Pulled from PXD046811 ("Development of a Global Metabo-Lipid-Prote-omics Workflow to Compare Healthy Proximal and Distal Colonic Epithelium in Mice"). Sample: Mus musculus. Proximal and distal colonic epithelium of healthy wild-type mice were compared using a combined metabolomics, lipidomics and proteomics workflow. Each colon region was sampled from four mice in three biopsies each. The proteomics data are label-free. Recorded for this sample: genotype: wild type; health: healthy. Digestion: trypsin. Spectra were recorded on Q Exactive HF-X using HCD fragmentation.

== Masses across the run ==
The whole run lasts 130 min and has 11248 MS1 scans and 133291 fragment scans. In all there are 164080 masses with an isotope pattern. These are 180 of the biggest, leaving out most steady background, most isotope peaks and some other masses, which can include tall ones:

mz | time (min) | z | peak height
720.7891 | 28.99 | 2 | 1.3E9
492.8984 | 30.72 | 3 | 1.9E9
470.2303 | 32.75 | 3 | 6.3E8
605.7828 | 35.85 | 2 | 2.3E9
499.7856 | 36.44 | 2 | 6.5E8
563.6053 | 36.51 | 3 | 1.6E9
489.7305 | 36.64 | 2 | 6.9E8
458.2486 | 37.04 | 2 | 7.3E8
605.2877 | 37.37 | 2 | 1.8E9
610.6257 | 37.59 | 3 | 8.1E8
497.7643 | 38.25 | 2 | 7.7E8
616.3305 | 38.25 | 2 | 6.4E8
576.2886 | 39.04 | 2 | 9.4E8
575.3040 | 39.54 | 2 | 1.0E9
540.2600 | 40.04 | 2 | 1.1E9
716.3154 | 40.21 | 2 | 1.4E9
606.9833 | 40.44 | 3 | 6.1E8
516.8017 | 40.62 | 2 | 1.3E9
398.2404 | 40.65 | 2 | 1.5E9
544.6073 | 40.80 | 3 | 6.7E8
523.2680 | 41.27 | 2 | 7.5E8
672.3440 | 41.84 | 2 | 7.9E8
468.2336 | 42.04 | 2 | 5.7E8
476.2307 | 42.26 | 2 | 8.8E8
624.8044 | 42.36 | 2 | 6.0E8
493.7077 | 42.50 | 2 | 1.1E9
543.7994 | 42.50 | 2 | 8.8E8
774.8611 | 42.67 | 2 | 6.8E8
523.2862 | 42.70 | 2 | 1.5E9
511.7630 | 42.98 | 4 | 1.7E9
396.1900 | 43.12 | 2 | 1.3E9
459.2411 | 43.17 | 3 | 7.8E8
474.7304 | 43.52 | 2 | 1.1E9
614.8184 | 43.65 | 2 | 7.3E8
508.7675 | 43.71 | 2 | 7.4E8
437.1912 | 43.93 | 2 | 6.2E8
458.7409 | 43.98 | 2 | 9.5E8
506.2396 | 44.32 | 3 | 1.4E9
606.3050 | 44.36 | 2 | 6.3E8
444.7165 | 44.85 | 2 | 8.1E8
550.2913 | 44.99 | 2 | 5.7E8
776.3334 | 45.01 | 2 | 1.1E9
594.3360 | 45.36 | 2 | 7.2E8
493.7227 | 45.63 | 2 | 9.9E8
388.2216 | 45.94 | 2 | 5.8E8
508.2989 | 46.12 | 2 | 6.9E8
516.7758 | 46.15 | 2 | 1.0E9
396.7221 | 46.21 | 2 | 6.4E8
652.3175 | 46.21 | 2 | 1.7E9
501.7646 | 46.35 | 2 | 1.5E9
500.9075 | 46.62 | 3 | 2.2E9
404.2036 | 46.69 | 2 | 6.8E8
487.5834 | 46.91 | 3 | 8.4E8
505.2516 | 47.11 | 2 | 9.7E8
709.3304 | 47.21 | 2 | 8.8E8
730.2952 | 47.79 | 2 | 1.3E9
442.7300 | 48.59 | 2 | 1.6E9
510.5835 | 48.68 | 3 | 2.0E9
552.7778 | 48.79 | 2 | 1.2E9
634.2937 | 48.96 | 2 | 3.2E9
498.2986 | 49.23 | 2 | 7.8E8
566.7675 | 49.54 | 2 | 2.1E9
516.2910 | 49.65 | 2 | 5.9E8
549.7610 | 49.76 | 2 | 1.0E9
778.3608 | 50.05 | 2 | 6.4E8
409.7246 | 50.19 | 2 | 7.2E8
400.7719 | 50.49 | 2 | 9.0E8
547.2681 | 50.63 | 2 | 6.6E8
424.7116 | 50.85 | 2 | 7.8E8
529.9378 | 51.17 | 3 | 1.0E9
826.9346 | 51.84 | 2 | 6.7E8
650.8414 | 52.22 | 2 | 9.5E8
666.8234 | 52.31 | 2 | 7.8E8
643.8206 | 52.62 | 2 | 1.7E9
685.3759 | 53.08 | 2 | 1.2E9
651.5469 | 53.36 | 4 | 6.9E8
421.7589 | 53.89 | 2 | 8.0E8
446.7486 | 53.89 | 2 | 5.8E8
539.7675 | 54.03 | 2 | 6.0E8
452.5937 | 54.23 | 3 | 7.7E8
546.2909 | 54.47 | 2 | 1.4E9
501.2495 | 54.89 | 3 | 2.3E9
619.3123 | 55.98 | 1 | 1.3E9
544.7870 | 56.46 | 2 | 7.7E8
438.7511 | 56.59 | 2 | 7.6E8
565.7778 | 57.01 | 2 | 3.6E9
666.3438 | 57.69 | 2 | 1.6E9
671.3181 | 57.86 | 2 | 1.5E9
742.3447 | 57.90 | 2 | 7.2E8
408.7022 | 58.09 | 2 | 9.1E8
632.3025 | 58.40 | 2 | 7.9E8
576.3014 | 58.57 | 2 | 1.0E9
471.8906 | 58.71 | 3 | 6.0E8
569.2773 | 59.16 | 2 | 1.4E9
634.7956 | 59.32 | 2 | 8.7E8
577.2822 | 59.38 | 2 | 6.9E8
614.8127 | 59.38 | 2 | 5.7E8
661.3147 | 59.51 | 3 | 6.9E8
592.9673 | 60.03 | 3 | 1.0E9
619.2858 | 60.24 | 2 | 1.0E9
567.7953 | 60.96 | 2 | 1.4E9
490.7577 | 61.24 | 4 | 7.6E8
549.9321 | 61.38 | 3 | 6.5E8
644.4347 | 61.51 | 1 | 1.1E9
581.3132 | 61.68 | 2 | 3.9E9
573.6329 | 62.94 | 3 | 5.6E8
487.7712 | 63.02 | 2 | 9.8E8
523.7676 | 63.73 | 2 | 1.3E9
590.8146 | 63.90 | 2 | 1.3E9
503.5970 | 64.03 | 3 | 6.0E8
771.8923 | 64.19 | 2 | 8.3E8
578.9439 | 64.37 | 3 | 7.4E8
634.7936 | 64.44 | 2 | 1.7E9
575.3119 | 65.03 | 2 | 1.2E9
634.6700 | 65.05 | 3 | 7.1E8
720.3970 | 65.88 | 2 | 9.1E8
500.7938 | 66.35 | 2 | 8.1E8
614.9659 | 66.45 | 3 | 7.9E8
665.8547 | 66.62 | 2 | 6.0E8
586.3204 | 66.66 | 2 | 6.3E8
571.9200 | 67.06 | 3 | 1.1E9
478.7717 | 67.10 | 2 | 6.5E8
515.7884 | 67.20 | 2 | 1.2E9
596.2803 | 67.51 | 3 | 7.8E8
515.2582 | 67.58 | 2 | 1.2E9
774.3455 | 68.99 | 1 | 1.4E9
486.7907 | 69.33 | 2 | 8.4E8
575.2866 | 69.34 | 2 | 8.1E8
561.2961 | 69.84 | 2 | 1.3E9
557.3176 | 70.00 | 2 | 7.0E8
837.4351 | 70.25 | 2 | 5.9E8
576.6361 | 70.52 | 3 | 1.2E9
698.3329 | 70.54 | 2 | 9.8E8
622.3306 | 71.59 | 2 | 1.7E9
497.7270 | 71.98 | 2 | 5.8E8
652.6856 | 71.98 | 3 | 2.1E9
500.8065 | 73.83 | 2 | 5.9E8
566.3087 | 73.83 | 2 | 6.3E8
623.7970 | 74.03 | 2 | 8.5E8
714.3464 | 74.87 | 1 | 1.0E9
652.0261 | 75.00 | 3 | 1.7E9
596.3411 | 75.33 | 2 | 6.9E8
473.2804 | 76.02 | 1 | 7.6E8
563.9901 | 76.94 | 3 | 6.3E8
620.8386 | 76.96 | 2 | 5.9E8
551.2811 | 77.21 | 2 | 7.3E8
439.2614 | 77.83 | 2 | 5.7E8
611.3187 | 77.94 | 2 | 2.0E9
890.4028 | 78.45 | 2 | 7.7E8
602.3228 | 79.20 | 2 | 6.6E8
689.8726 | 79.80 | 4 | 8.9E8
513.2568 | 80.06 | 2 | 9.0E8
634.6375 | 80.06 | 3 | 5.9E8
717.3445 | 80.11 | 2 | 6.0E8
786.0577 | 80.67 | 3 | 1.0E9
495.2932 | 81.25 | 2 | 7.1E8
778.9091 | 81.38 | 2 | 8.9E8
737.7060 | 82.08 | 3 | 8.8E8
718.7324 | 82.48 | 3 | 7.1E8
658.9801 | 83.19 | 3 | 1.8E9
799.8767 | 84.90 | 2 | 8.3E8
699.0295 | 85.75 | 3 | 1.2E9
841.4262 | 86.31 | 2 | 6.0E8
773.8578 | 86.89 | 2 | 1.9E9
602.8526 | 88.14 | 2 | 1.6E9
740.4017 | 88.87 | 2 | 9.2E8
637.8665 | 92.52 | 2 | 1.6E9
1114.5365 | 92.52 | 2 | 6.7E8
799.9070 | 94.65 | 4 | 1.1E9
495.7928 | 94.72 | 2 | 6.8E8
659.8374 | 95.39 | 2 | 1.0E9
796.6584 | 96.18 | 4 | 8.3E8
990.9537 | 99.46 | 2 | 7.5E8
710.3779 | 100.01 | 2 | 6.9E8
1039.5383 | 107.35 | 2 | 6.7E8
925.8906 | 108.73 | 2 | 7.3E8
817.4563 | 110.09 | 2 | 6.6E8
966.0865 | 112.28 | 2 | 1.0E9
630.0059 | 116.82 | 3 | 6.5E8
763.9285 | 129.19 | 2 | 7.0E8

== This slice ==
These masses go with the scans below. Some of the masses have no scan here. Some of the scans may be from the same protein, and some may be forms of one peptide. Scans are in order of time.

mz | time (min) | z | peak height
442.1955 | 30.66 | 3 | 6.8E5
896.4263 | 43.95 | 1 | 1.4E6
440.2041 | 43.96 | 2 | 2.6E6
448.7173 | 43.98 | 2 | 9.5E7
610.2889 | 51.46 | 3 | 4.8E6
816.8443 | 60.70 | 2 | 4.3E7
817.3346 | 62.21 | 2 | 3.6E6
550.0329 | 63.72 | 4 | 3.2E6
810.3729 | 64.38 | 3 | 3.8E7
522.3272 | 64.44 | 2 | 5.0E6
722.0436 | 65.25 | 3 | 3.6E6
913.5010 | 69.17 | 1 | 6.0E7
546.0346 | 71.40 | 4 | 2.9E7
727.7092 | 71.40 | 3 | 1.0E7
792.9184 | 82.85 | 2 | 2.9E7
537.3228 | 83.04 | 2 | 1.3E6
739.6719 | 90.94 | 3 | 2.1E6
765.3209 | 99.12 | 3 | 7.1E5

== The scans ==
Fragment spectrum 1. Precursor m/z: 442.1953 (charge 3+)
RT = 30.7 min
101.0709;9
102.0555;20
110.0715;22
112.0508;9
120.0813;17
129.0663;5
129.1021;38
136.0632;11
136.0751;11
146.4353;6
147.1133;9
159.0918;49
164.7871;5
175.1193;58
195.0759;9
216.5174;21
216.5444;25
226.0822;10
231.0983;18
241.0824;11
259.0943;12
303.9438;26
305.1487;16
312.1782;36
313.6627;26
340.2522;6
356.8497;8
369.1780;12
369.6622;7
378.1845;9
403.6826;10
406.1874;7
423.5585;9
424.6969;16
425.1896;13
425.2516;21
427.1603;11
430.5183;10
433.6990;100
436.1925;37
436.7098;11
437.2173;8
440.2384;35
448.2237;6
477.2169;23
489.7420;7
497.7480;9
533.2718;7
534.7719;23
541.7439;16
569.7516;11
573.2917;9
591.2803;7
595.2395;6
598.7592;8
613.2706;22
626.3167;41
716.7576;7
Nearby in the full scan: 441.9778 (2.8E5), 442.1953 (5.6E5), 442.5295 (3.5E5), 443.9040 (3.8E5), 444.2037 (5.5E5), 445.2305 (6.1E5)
Shortlist: {"QNEFRDEAC(+57.02)R": "near certain"}
Protein: Small ribosomal subunit protein mS37 (Chchd1, Q9CQA6)
Identified fragments: y1 (175.1193) | y3 (406.1874) | y6²⁺ (403.6826) | y7²⁺ (477.2169) | y8²⁺ (541.7439) | y9²⁺ (598.7592) | b2-NH3 (226.0822) | a1 (101.0709) | prec-H2O³⁺ (436.1925) | Imm-E (102.0555) | Imm-F (120.0813)

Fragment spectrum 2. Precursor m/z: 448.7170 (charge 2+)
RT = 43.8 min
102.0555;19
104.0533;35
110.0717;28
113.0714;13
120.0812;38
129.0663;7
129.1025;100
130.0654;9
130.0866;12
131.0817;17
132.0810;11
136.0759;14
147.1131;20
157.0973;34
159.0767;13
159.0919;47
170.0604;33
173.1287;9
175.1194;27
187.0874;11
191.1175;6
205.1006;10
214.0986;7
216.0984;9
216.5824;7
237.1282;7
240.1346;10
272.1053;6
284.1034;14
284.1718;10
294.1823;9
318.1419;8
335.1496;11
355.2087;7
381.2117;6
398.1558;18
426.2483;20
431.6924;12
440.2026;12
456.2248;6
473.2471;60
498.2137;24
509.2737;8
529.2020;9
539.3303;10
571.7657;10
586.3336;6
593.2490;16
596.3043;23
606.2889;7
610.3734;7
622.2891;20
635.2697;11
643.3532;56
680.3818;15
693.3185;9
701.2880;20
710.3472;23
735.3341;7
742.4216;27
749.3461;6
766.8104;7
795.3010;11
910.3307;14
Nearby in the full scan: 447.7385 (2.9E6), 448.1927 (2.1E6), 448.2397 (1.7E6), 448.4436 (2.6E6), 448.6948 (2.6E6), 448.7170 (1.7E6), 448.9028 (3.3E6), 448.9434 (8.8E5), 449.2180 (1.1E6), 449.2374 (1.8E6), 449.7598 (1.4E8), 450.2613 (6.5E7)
Shortlist: {"WNSGASFK": "near certain"}
Protein: Ig-like domain-containing protein (Q9DCD9)
Identified fragments: y1 (147.1131) | y2 (294.1823) | y3 (381.2117) | y5 (509.2737) | y6 (596.3043) | y7 (710.3472) | y1-H2O (129.1025) | y1-NH3 (130.0866) | y7-NH3 (693.3185) | b2-NH3 (284.1034) | b5-H2O (498.2137) | prec-NH3²⁺ (440.2026) | internal-SGA (216.0984) | Imm-F (120.0812) | Imm-W (159.0919)
Probable second peptide in the scan: KSNFEEALAAHK, 3+, precursor 448.90. Ions: y2 (284.1718) | y3 (355.2087) | y4 (426.2483) | y5 (539.3303) | b5 (606.2889) | b6 (735.3341)

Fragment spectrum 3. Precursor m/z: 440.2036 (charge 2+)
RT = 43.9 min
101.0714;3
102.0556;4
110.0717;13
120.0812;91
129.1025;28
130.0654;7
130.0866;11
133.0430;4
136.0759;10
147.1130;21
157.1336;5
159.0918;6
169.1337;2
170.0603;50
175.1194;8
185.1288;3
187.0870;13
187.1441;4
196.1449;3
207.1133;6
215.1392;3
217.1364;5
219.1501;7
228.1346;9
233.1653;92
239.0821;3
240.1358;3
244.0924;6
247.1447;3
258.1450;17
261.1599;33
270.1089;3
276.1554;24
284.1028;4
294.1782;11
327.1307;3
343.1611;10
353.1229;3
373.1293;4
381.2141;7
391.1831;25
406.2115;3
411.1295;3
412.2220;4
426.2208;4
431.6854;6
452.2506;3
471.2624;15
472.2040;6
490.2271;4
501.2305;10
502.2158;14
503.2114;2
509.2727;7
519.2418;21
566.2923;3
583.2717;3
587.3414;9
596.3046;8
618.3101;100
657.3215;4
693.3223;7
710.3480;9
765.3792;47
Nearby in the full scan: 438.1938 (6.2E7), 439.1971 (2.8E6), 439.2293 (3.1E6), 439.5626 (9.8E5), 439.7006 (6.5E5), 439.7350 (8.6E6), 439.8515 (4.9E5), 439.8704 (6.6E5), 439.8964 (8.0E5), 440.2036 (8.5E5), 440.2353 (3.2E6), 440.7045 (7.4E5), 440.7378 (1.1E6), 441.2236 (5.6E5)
Compared with scan 2, this peptide measures about 17.03 Da lighter. Recurring here: that scan's y1, y2, y3, y5 and y6. Shifted by that mass: that scan's y7 to 693.3223.
Shortlist: {"WN(-17.03)SGASFK": "likely"}
Protein: Ig-like domain-containing protein (Q9DCD9), if the peptide is right
Identified fragments: y1 (147.1130) | y2 (294.1782) | y3 (381.2141) | y4 (452.2506) | y5 (509.2727) | y6 (596.3046) | y7 (693.3223) | b2 (284.1028) | y1-H2O (129.1025) | y1-NH3 (130.0866) | b3-H2O (353.1229) | b4-NH3 (411.1295) | Imm-F (120.0812) | Imm-W (159.0918)

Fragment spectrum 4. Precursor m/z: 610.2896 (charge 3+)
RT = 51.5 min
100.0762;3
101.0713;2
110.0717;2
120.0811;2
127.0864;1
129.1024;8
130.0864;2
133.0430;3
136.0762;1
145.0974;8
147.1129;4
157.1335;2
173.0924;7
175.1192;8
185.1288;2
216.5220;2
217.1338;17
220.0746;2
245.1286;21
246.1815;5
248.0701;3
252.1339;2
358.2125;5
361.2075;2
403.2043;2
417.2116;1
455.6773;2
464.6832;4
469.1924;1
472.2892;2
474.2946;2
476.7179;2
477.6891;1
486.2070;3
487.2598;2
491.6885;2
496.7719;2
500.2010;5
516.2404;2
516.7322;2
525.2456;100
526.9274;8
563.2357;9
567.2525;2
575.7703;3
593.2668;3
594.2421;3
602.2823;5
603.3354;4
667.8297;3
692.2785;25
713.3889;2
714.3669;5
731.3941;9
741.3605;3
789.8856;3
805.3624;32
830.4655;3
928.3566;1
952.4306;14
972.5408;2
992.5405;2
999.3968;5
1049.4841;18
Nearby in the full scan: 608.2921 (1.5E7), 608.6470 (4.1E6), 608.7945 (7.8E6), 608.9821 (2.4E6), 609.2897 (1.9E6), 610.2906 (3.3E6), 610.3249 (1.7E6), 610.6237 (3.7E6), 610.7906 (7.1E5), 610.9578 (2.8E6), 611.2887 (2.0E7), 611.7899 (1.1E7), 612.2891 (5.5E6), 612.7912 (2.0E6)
Shortlist: {"C(+57.02)SVQHDSNAVQELDVK": "near certain"}
Protein: Ig-like domain-containing protein (Q9DCD9)
Identified fragments: y1 (147.1129) | y2 (246.1815) | y3 (361.2075) | y4 (474.2946) | y5 (603.3354) | y6 (731.3941) | y7 (830.4655) | b2 (248.0701) | b8 (928.3566) | b8²⁺ (464.6832) | b9 (999.3968) | b9²⁺ (500.2010) | y1-H2O (129.1024) | y1-NH3 (130.0864) | y6-H2O (713.3889) | y6-NH3 (714.3669) | b5-H2O (594.2421) | b8-H2O²⁺ (455.6773) | b9-NH3²⁺ (491.6885) | a1 (133.0430) | a2 (220.0746) | Imm-Q (101.0713) | Imm-H (110.0717)
Probable second peptide in the scan: ATPFIEC(+57.02)NGGR, 2+, precursor 611.29. Ions: b2 (173.0924) | y1 (175.1192) | y4 (403.2043) | b4 (417.2116) | y5 (563.2357) | y6 (692.2785) | y7 (805.3624) | y8 (952.4306) | y9 (1049.4841)

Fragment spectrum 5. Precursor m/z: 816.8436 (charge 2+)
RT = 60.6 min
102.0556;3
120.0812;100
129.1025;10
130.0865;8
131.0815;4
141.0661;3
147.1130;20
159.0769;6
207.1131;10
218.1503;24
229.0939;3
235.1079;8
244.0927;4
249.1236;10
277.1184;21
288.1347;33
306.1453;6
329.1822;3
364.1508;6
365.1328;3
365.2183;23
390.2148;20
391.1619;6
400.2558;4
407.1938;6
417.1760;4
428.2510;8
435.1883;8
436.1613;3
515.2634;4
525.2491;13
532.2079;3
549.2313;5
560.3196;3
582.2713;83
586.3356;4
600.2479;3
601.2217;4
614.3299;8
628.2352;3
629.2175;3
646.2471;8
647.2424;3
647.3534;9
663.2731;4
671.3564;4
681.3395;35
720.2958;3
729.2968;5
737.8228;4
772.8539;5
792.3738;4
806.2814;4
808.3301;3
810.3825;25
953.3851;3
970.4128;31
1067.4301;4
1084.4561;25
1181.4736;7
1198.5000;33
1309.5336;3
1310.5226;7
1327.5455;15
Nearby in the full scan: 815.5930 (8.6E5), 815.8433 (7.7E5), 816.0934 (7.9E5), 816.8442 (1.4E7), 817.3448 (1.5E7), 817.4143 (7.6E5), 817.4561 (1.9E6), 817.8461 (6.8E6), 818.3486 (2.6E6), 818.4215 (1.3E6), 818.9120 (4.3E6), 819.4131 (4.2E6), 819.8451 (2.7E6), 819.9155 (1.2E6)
Shortlist: {"ASFENNC(+57.02)EVGC(+57.02)FAK": "near certain"}
Protein: Eukaryotic translation initiation factor 6 (Eif6, O55135)
Identified fragments: y1 (147.1130) | y2 (218.1503) | y3 (365.2183) | y4 (525.2491) | y5 (582.2713) | y6 (681.3395) | y7 (810.3825) | y8 (970.4128) | y9 (1084.4561) | y10 (1198.5000) | y11 (1327.5455) | b2 (159.0769) | b3 (306.1453) | b4 (435.1883) | b5 (549.2313) | b6 (663.2731) | y1-H2O (129.1025) | y1-NH3 (130.0865) | y7-H2O (792.3738) | y8-NH3 (953.3851) | y9-NH3 (1067.4301) | y10-NH3 (1181.4736) | y11-H2O (1309.5336) | y11-NH3 (1310.5226) | y12-NH3²⁺ (729.2968) | b2-H2O (141.0661) | b3-H2O (288.1347) | b4-H2O (417.1760) | b5-NH3 (532.2079) | b6-NH3 (646.2471) | b7-NH3 (806.2814) | a2 (131.0815) | a4 (407.1938) | prec-NH3²⁺ (808.3301) | internal-SF-CO (207.1131) | internal-NN (229.0939) | internal-SF (235.1079) | internal-EN (244.0927) | internal-FE-CO (249.1236) | internal-FE (277.1184) | internal-SFE (364.1508) | internal-FEN (391.1619) | Imm-E (102.0556) | Imm-F (120.0812)

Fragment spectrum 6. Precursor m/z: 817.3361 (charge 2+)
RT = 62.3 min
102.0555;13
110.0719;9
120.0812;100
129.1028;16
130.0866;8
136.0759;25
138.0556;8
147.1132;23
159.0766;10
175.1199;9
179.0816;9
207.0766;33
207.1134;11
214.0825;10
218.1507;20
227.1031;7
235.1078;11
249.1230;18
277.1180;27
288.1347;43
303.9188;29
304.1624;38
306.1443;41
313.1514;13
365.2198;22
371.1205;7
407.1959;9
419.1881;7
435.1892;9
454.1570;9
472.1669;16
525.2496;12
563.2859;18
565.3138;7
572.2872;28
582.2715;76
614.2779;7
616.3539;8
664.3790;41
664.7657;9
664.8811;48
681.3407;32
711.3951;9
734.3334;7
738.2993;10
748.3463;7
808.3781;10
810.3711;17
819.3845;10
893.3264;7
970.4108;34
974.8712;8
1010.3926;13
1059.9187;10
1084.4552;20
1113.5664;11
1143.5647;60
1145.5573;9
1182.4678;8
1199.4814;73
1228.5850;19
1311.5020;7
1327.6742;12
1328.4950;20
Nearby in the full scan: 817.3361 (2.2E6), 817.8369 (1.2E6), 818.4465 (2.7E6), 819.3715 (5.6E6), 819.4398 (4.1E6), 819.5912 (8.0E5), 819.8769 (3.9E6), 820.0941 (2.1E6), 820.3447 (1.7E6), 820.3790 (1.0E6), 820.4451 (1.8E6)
Relative to scan 5, the neutral mass is about 0.98 Da heavier. The peaks in common include that scan's y1, y2, y3, y4, y5, y6, y8 and y9. Shifted by that mass: that scan's y10 to 1199.4814.
Shortlist: {"ASFEN(+0.98)NC(+57.02)EVGC(+57.02)FAK": "very likely"}
Protein: Eukaryotic translation initiation factor 6 (Eif6, O55135)
Identified fragments: y1 (147.1132) | y2 (218.1507) | y3 (365.2198) | y4 (525.2496) | y5 (582.2715) | y6 (681.3407) | y8 (970.4108) | y9 (1084.4552) | y10 (1199.4814) | y11²⁺ (664.7657) | y12²⁺ (738.2993) | b2 (159.0766) | b3 (306.1443) | b4 (435.1892) | y1-H2O (129.1028) | y1-NH3 (130.0866) | y10-NH3 (1182.4678) | y11-NH3 (1311.5020) | b3-H2O (288.1347) | a4 (407.1959) | internal-SF-CO (207.1134) | internal-SF (235.1078) | internal-FE-CO (249.1230) | internal-FE (277.1180) | Imm-E (102.0555) | Imm-F (120.0812)

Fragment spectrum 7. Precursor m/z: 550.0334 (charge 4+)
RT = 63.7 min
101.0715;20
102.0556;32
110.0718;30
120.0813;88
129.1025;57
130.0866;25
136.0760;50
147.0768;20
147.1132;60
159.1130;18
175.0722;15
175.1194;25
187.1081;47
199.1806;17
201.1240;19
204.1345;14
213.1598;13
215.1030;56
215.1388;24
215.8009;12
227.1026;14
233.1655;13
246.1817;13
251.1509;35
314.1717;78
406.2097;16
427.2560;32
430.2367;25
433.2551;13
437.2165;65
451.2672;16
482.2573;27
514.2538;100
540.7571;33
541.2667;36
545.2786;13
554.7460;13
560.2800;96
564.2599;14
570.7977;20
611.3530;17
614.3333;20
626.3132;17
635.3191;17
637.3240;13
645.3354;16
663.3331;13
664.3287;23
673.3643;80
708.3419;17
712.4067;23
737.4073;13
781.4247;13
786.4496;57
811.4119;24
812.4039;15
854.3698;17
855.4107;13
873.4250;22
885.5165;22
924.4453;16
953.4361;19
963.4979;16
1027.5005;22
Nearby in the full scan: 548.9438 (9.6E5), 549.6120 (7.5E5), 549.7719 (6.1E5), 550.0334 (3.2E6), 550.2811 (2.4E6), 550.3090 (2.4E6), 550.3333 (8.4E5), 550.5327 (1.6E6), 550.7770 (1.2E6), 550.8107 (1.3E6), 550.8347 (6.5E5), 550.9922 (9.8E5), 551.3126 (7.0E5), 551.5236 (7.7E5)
Shortlist: {"LHTVYQSVELPETHQM(+15.99)LR": "very likely"}
Protein: Short-chain specific acyl-CoA dehydrogenase, mitochondrial (Acads, Q07417)
Identified fragments: y1 (175.1194) | y8 (1027.5005) | y8²⁺ (514.2538) | y9²⁺ (570.7977) | y10²⁺ (635.3191) | b2 (251.1509) | b4 (451.2672) | b5 (614.3333) | y6-CH4SO (737.4073) | y8-CH4SO (963.4979) | y8-CH4SO²⁺ (482.2573) | y10-H2O²⁺ (626.3132) | b4-H2O (433.2551) | b7-H2O (811.4119) | b7-H2O²⁺ (406.2097) | b15-NH3²⁺ (873.4250) | Imm-Q (101.0715) | Imm-E (102.0556) | Imm-H (110.0718) | Imm-Y (136.0760)
Probable second peptide in the scan: DVVLIGEQAR, 2+, precursor 550.31. Ions: b2 (215.1030) | b3 (314.1717) | b4 (427.2560) | y5 (560.2800) | y6 (673.3643) | y7 (786.4496) | y8 (885.5165)

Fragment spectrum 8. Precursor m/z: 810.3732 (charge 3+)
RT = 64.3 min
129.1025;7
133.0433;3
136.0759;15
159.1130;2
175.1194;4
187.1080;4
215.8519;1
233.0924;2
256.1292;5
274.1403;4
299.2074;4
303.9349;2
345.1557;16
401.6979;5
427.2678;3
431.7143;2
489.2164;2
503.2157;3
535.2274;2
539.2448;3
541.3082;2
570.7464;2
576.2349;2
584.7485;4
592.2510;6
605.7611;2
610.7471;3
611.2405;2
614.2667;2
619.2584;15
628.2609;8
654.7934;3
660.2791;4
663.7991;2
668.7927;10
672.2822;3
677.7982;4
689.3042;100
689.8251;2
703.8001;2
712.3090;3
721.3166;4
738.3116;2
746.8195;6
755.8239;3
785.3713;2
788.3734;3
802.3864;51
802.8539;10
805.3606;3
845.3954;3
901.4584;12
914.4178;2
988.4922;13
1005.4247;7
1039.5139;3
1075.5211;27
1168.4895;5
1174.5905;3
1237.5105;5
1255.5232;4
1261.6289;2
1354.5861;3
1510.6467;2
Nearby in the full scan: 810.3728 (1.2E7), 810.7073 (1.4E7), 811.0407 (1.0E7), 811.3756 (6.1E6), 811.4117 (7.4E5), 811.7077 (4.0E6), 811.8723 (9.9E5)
Shortlist: {"KAVQNSC(+57.02)GC(+57.02)YSVSSVLPGC(+57.02)AER": "near certain"}
Protein: Ig-like domain-containing protein (Q9DCD9)
Identified fragments: y1 (175.1194) | y4 (535.2274) | y5 (592.2510) | y6 (689.3042) | y6²⁺ (345.1557) | y7 (802.3864) | y7²⁺ (401.6979) | y8 (901.4584) | y9 (988.4922) | y10 (1075.5211) | y11 (1174.5905) | y12 (1261.6289) | b3 (299.2074) | b4 (427.2678) | b5 (541.3082) | b7 (788.3734) | b8 (845.3954) | b9 (1005.4247) | b9²⁺ (503.2157) | b10 (1168.4895) | b10²⁺ (584.7485) | b11 (1255.5232) | b11²⁺ (628.2609) | b12 (1354.5861) | b12²⁺ (677.7982) | b13²⁺ (721.3166) | y6-NH3 (672.2822) | b10-NH3²⁺ (576.2349) | b11-H2O (1237.5105) | b11-H2O²⁺ (619.2584) | b12-H2O²⁺ (668.7927) | b13-H2O²⁺ (712.3090) | b14-H2O (1510.6467) | b14-H2O²⁺ (755.8239) | b15-H2O²⁺ (805.3606) | internal-SV-CO (159.1130) | internal-SV (187.1080) | internal-SVS-H2O (256.1292) | internal-SVS (274.1403) | Imm-C(cam) (133.0433) | Imm-Y (136.0759)

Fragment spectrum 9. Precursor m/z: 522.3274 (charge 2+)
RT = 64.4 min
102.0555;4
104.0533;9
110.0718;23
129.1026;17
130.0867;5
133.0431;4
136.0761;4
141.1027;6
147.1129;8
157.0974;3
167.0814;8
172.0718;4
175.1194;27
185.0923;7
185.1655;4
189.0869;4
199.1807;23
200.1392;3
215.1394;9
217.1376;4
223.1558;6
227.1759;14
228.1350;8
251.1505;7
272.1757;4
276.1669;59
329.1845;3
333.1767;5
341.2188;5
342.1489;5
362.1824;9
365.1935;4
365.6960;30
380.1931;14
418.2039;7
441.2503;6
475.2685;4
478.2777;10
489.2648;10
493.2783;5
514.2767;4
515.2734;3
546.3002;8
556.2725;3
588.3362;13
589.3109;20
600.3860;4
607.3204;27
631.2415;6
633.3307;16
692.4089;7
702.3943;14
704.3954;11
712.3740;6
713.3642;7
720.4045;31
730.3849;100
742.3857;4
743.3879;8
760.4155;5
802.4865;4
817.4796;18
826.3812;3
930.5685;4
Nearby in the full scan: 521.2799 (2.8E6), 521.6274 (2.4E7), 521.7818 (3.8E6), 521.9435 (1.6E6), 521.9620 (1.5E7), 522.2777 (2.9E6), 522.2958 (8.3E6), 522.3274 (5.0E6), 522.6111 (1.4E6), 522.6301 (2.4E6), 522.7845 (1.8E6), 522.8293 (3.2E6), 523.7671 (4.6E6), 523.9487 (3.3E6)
Shortlist: {"ILLTNIQTK": "likely"}
Protein: Bifunctional coenzyme A synthase (Coasy, Q9DBL7), if the peptide is right
Identified fragments: y1 (147.1129) | y6 (704.3954) | y7 (817.4796) | y8 (930.5685) | b2 (227.1759) | y1-H2O (129.1026) | y1-NH3 (130.0867) | a2 (199.1807)
Probable second peptide in the scan: ELHINLIPSKQDR, 3+, precursor 521.63. Ions: y1 (175.1194) | b3 (380.1931) | y3 (418.2039) | b4 (493.2783) | y4 (546.3002) | b5 (607.3204) | y5 (633.3307) | b6 (720.4045) | y6 (730.3849)

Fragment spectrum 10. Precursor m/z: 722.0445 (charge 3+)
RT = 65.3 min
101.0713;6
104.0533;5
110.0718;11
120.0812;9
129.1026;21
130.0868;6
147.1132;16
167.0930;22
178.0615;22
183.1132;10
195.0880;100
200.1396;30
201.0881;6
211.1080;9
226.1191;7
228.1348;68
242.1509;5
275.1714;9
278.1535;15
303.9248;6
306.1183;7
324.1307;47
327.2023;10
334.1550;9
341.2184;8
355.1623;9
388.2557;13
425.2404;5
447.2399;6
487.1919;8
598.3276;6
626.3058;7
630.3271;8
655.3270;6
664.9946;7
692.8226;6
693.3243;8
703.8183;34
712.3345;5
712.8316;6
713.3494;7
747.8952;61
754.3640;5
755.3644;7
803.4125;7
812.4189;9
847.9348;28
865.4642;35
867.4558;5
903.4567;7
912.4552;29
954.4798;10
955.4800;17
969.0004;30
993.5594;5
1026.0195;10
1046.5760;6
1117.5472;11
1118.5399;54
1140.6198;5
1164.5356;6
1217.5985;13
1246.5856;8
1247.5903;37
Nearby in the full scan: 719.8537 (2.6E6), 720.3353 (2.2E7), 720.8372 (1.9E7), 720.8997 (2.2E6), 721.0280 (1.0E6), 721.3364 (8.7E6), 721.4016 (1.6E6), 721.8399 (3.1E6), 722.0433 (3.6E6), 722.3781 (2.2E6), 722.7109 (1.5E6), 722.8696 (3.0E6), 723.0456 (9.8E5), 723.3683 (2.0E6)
Shortlist: {"INLEAEPQEFKPIGTAHNR": "near certain"}
Protein: PDZ and LIM domain protein 3 (Pdlim3, O70209)
Identified fragments: y6 (655.3270) | y8 (865.4642) | y9 (993.5594) | y10 (1140.6198) | y13²⁺ (747.8952) | y14²⁺ (812.4189) | y15²⁺ (847.9348) | y16²⁺ (912.4552) | y17²⁺ (969.0004) | y18²⁺ (1026.0195) | b2 (228.1348) | b3 (341.2184) | y14-H2O²⁺ (803.4125) | y16-H2O²⁺ (903.4567) | b2-NH3 (211.1080) | a2 (200.1396) | internal-EPQ (355.1623) | internal-PQEFK (630.3271) | Imm-Q (101.0713) | Imm-H (110.0718) | Imm-F (120.0812)

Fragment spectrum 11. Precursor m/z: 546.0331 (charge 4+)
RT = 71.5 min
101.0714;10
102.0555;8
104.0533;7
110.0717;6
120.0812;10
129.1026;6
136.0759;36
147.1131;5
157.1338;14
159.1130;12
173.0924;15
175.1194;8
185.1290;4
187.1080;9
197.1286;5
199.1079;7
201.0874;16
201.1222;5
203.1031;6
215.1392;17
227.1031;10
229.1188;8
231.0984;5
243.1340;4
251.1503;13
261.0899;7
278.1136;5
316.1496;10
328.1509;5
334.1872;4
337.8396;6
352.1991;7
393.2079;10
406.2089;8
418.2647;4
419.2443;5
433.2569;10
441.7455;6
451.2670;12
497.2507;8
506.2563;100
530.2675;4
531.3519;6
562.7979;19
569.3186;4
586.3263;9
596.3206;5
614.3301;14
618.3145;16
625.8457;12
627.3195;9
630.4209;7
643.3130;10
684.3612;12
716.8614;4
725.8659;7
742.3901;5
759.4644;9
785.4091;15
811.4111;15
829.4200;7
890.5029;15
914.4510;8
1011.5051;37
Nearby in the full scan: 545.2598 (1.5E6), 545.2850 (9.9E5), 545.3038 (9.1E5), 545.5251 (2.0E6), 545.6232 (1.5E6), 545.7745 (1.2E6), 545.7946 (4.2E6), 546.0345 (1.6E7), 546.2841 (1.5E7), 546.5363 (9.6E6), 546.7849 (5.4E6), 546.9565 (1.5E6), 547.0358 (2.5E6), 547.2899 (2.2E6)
Compared with scan 7, this peptide measures about 16.00 Da lighter. Recurring here: scan 7's b2, b4, b5 and y1. Shifted by that mass, divided by the ion's charge: that scan's y8 to 1011.5051, y8²⁺ to 506.2563, y9²⁺ to 562.7979, y10²⁺ to 627.3195.
Shortlist: {"LHTVYQSVELPETHQMLR": "near certain"}
Protein: Short-chain specific acyl-CoA dehydrogenase, mitochondrial (Acads, Q07417)
Identified fragments: y1 (175.1194) | y3 (419.2443) | y5 (684.3612) | y6 (785.4091) | y6²⁺ (393.2079) | y7 (914.4510) | y8 (1011.5051) | y8²⁺ (506.2563) | y8³⁺ (337.8396) | y9²⁺ (562.7979) | y10²⁺ (627.3195) | b2 (251.1503) | b3 (352.1991) | b4 (451.2670) | b5 (614.3301) | b6 (742.3901) | b7 (829.4200) | y8-H2O²⁺ (497.2507) | y10-H2O²⁺ (618.3145) | b3-H2O (334.1872) | b4-H2O (433.2569) | b5-H2O (596.3206) | b7-H2O (811.4111) | b7-H2O²⁺ (406.2089) | internal-SV-CO (159.1130) | internal-SV (187.1080) | internal-PE-CO (199.1079) | internal-TV (201.1222) | internal-ET-CO (203.1031) | internal-EL-CO (215.1392) | internal-PE (227.1031) | internal-VE (229.1188) | internal-ET (231.0984) | internal-EL (243.1340) | internal-SVE (316.1496) | internal-PET (328.1509) | Imm-Q (101.0714) | Imm-E (102.0555) | Imm-M (104.0533) | Imm-H (110.0717) | Imm-Y (136.0759)

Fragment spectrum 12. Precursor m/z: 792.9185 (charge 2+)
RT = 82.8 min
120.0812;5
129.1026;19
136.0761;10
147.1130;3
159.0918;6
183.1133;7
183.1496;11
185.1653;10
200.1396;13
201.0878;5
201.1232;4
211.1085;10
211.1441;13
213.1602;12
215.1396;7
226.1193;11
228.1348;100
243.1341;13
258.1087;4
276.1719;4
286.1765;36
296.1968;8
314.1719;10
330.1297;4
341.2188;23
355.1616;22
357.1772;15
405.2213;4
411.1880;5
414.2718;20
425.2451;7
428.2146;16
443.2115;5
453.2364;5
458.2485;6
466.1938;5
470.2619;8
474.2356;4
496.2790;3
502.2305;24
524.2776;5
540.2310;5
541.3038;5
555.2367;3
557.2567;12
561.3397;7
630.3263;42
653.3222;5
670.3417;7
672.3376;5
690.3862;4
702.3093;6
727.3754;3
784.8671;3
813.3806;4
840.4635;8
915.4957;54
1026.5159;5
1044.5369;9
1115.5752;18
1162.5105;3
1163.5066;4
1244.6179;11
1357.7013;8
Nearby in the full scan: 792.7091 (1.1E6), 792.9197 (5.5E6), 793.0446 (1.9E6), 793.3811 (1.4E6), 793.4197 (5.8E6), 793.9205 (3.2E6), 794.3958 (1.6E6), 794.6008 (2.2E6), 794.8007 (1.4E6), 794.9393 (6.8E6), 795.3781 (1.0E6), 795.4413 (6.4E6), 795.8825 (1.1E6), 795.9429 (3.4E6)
Relative to scan 10, the neutral mass is about 579.29 Da lighter. Recurring here: scan 10's b2 and b3. Shifted by that mass, divided by the ion's charge: that scan's y8 to 286.1765 (y3 here), y9 to 414.2718 (y4 here), y10 to 561.3397 (y5 here), y13²⁺ to 458.2485 (y8²⁺ here).
Shortlist: {"INLEAEPQEFKPIG": "near certain"}
Protein: PDZ and LIM domain protein 3 (Pdlim3, O70209)
Identified fragments: y3 (286.1765) | y4 (414.2718) | y5 (561.3397) | y6 (690.3862) | y8 (915.4957) | y8²⁺ (458.2485) | y9 (1044.5369) | y10 (1115.5752) | y11 (1244.6179) | y12 (1357.7013) | b2 (228.1348) | b3 (341.2188) | b4 (470.2619) | b5 (541.3038) | b6 (670.3417) | y13-H2O²⁺ (727.3754) | b2-NH3 (211.1085) | b4-NH3 (453.2364) | b5-NH3 (524.2776) | a2 (200.1396) | internal-PI-CO (183.1496) | internal-EA (201.0878) | internal-PI (211.1441) | internal-LE-CO (215.1396) | internal-PQ (226.1193) | internal-LE (243.1341) | internal-QE (258.1087) | internal-FK (276.1719) | internal-LEA (314.1719) | internal-EAE (330.1297) | internal-EPQ (355.1616) | internal-NLE (357.1772) | internal-NLEA (428.2146) | internal-LEAE (443.2115) | internal-PQEF (502.2305) | internal-PQEFK (630.3263) | Imm-F (120.0812)

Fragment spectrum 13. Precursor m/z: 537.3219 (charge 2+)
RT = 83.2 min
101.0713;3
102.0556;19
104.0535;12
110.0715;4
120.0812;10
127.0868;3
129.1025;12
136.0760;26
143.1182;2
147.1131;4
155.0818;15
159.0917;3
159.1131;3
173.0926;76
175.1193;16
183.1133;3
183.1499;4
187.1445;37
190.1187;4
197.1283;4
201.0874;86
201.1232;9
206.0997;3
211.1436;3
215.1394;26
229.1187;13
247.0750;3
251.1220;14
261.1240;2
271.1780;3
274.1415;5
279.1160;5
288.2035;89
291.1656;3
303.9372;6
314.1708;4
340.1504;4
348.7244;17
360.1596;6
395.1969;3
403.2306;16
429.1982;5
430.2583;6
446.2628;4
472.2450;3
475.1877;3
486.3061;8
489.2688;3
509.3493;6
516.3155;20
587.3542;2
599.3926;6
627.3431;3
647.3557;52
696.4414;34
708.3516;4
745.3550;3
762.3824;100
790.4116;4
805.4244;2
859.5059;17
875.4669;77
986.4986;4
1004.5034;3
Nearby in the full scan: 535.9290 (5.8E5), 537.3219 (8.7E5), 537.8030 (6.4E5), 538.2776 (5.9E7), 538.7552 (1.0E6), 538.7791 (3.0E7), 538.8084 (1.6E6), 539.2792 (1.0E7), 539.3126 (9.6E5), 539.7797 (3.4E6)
Shortlist: {"TIYPLTLPR": "near certain"}
Protein: Ig-like domain-containing protein (Q9DCD9)
Identified fragments: y1 (175.1193) | y4 (486.3061) | y5 (599.3926) | y6 (696.4414) | y6²⁺ (348.7244) | y7 (859.5059) | y7²⁺ (430.2583) | b2 (215.1394) | b2-H2O (197.1283) | a2 (187.1445) | Imm-Y (136.0760)

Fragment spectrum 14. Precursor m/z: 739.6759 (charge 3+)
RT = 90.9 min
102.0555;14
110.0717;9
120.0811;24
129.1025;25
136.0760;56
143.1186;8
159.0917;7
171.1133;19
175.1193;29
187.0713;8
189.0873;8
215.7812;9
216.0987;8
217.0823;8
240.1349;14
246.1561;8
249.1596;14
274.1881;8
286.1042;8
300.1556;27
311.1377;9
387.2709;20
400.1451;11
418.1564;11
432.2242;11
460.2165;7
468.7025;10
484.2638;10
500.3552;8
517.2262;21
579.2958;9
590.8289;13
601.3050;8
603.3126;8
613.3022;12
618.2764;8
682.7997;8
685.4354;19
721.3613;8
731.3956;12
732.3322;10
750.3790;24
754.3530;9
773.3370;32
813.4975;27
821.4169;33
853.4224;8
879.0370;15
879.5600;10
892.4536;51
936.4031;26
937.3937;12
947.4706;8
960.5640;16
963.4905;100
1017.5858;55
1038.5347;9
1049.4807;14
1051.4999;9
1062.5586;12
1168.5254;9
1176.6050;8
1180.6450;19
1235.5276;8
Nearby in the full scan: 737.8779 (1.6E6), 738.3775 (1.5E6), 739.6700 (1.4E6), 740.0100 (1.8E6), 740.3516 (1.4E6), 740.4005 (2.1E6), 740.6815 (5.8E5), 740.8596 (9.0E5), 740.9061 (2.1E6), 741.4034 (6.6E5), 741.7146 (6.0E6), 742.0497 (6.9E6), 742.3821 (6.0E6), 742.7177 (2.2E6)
Shortlist: {"(-17.03)-QKGYFFVEGELYC(+57.02)ETHAR": "near certain"}
Protein: PDZ and LIM domain protein 3 (Pdlim3, O70209)
Identified fragments: y1 (175.1193) | y2 (246.1561) | y4 (484.2638) | y5 (613.3022) | y6 (773.3370) | y7 (936.4031) | y7²⁺ (468.7025) | y8 (1049.4807) | y10 (1235.5276) | y10²⁺ (618.2764) | y11²⁺ (682.7997) | y12²⁺ (732.3322) | b2 (240.1349) | b4 (460.2165) | b6 (754.3530) | b7 (853.4224) | b10 (1168.5254) | a4 (432.2242) | internal-GEL (300.1556) | Imm-E (102.0555) | Imm-H (110.0717) | Imm-F (120.0811) | Imm-Y (136.0760)
Probable second peptide in the scan: DSTNVAAAFEEAVR, 2+, precursor 740.36. Ions: y2 (274.1881) | b4 (418.1564) | b5 (517.2262) | y5 (603.3126) | y6 (750.3790) | y7 (821.4169) | y8 (892.4536) | y9 (963.4905) | y10 (1062.5586) | y11 (1176.6050)

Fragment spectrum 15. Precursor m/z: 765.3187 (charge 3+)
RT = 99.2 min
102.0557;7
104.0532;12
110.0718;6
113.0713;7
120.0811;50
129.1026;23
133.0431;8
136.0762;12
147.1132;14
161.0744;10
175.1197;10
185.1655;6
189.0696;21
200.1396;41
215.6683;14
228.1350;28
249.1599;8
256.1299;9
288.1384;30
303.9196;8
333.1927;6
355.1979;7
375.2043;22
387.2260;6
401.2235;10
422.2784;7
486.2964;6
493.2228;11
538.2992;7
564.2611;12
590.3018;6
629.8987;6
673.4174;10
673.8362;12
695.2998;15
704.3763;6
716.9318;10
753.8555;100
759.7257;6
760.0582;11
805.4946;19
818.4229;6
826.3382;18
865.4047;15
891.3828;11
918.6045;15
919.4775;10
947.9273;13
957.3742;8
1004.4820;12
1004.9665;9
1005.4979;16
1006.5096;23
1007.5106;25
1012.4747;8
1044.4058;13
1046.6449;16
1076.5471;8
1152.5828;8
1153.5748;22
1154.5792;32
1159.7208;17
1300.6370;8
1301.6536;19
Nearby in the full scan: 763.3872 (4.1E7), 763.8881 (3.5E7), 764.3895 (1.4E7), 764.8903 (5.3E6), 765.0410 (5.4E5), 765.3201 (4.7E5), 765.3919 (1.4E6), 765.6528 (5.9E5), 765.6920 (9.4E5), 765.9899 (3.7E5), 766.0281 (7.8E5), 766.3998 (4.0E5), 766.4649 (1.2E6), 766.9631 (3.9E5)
Shortlist: {"EKGEATC(+57.02)ITEMSMMMAC(+57.02)WK": "very likely"}
Protein: Small ribosomal subunit protein mS37 (Chchd1, Q9CQA6)
Identified fragments: y1 (147.1132) | y2 (333.1927) | y3 (493.2228) | y4 (564.2611) | y5 (695.2998) | y6 (826.3382) | y7 (957.3742) | y8 (1044.4058) | y1-H2O (129.1026) | a1 (102.0557) | Imm-M (104.0532) | Imm-C(cam) (133.0431)

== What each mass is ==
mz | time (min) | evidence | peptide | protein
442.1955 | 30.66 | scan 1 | QNEFRDEAC(+57.02)R | Chchd1
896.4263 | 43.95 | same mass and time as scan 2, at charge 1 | WNSGASFK | Ig-like domain-containing protein (Q9DCD9)
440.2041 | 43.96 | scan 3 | WN(-17.03)SGASFK (uncertain) | Ig-like domain-containing protein (Q9DCD9), if the peptide is right
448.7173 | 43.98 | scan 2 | WNSGASFK | Ig-like domain-containing protein (Q9DCD9)
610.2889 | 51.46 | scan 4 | C(+57.02)SVQHDSNAVQELDVK | Ig-like domain-containing protein (Q9DCD9)
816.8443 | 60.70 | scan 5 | ASFENNC(+57.02)EVGC(+57.02)FAK | Eif6
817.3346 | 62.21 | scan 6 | ASFEN(+0.98)NC(+57.02)EVGC(+57.02)FAK | Eif6
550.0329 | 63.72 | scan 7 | LHTVYQSVELPETHQM(+15.99)LR | Acads
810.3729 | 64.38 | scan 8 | KAVQNSC(+57.02)GC(+57.02)YSVSSVLPGC(+57.02)AER | Ig-like domain-containing protein (Q9DCD9)
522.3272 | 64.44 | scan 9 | ILLTNIQTK (uncertain) | Coasy, if the peptide is right
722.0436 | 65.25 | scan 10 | INLEAEPQEFKPIGTAHNR | Pdlim3
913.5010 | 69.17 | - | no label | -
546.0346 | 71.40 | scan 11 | LHTVYQSVELPETHQMLR | Acads
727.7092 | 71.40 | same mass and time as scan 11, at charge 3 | LHTVYQSVELPETHQMLR | Acads
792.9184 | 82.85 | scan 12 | INLEAEPQEFKPIG | Pdlim3
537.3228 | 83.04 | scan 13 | TIYPLTLPR | Ig-like domain-containing protein (Q9DCD9)
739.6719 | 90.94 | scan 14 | (-17.03)-QKGYFFVEGELYC(+57.02)ETHAR | Pdlim3
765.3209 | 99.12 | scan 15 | EKGEATC(+57.02)ITEMSMMMAC(+57.02)WK | Chchd1

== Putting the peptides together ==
- Scans 1 and 15: 2 peptides of Small ribosomal subunit protein mS37 (Chchd1, Q9CQA6). These scans cover residues 39-67 of its 118 residues.
- Scans 2, 4, 8 and 13: 4 peptides of Ig-like domain-containing protein (Q9DCD9). These scans cover residues 89-97, 166-181 and 247-276 of its 426 residues. Scan 3 may belong here too.
- Scans 10, 12 and 14: 3 peptides of PDZ and LIM domain protein 3 (Pdlim3, O70209). These scans cover residues 103-121 and 281-298 of its 316 residues.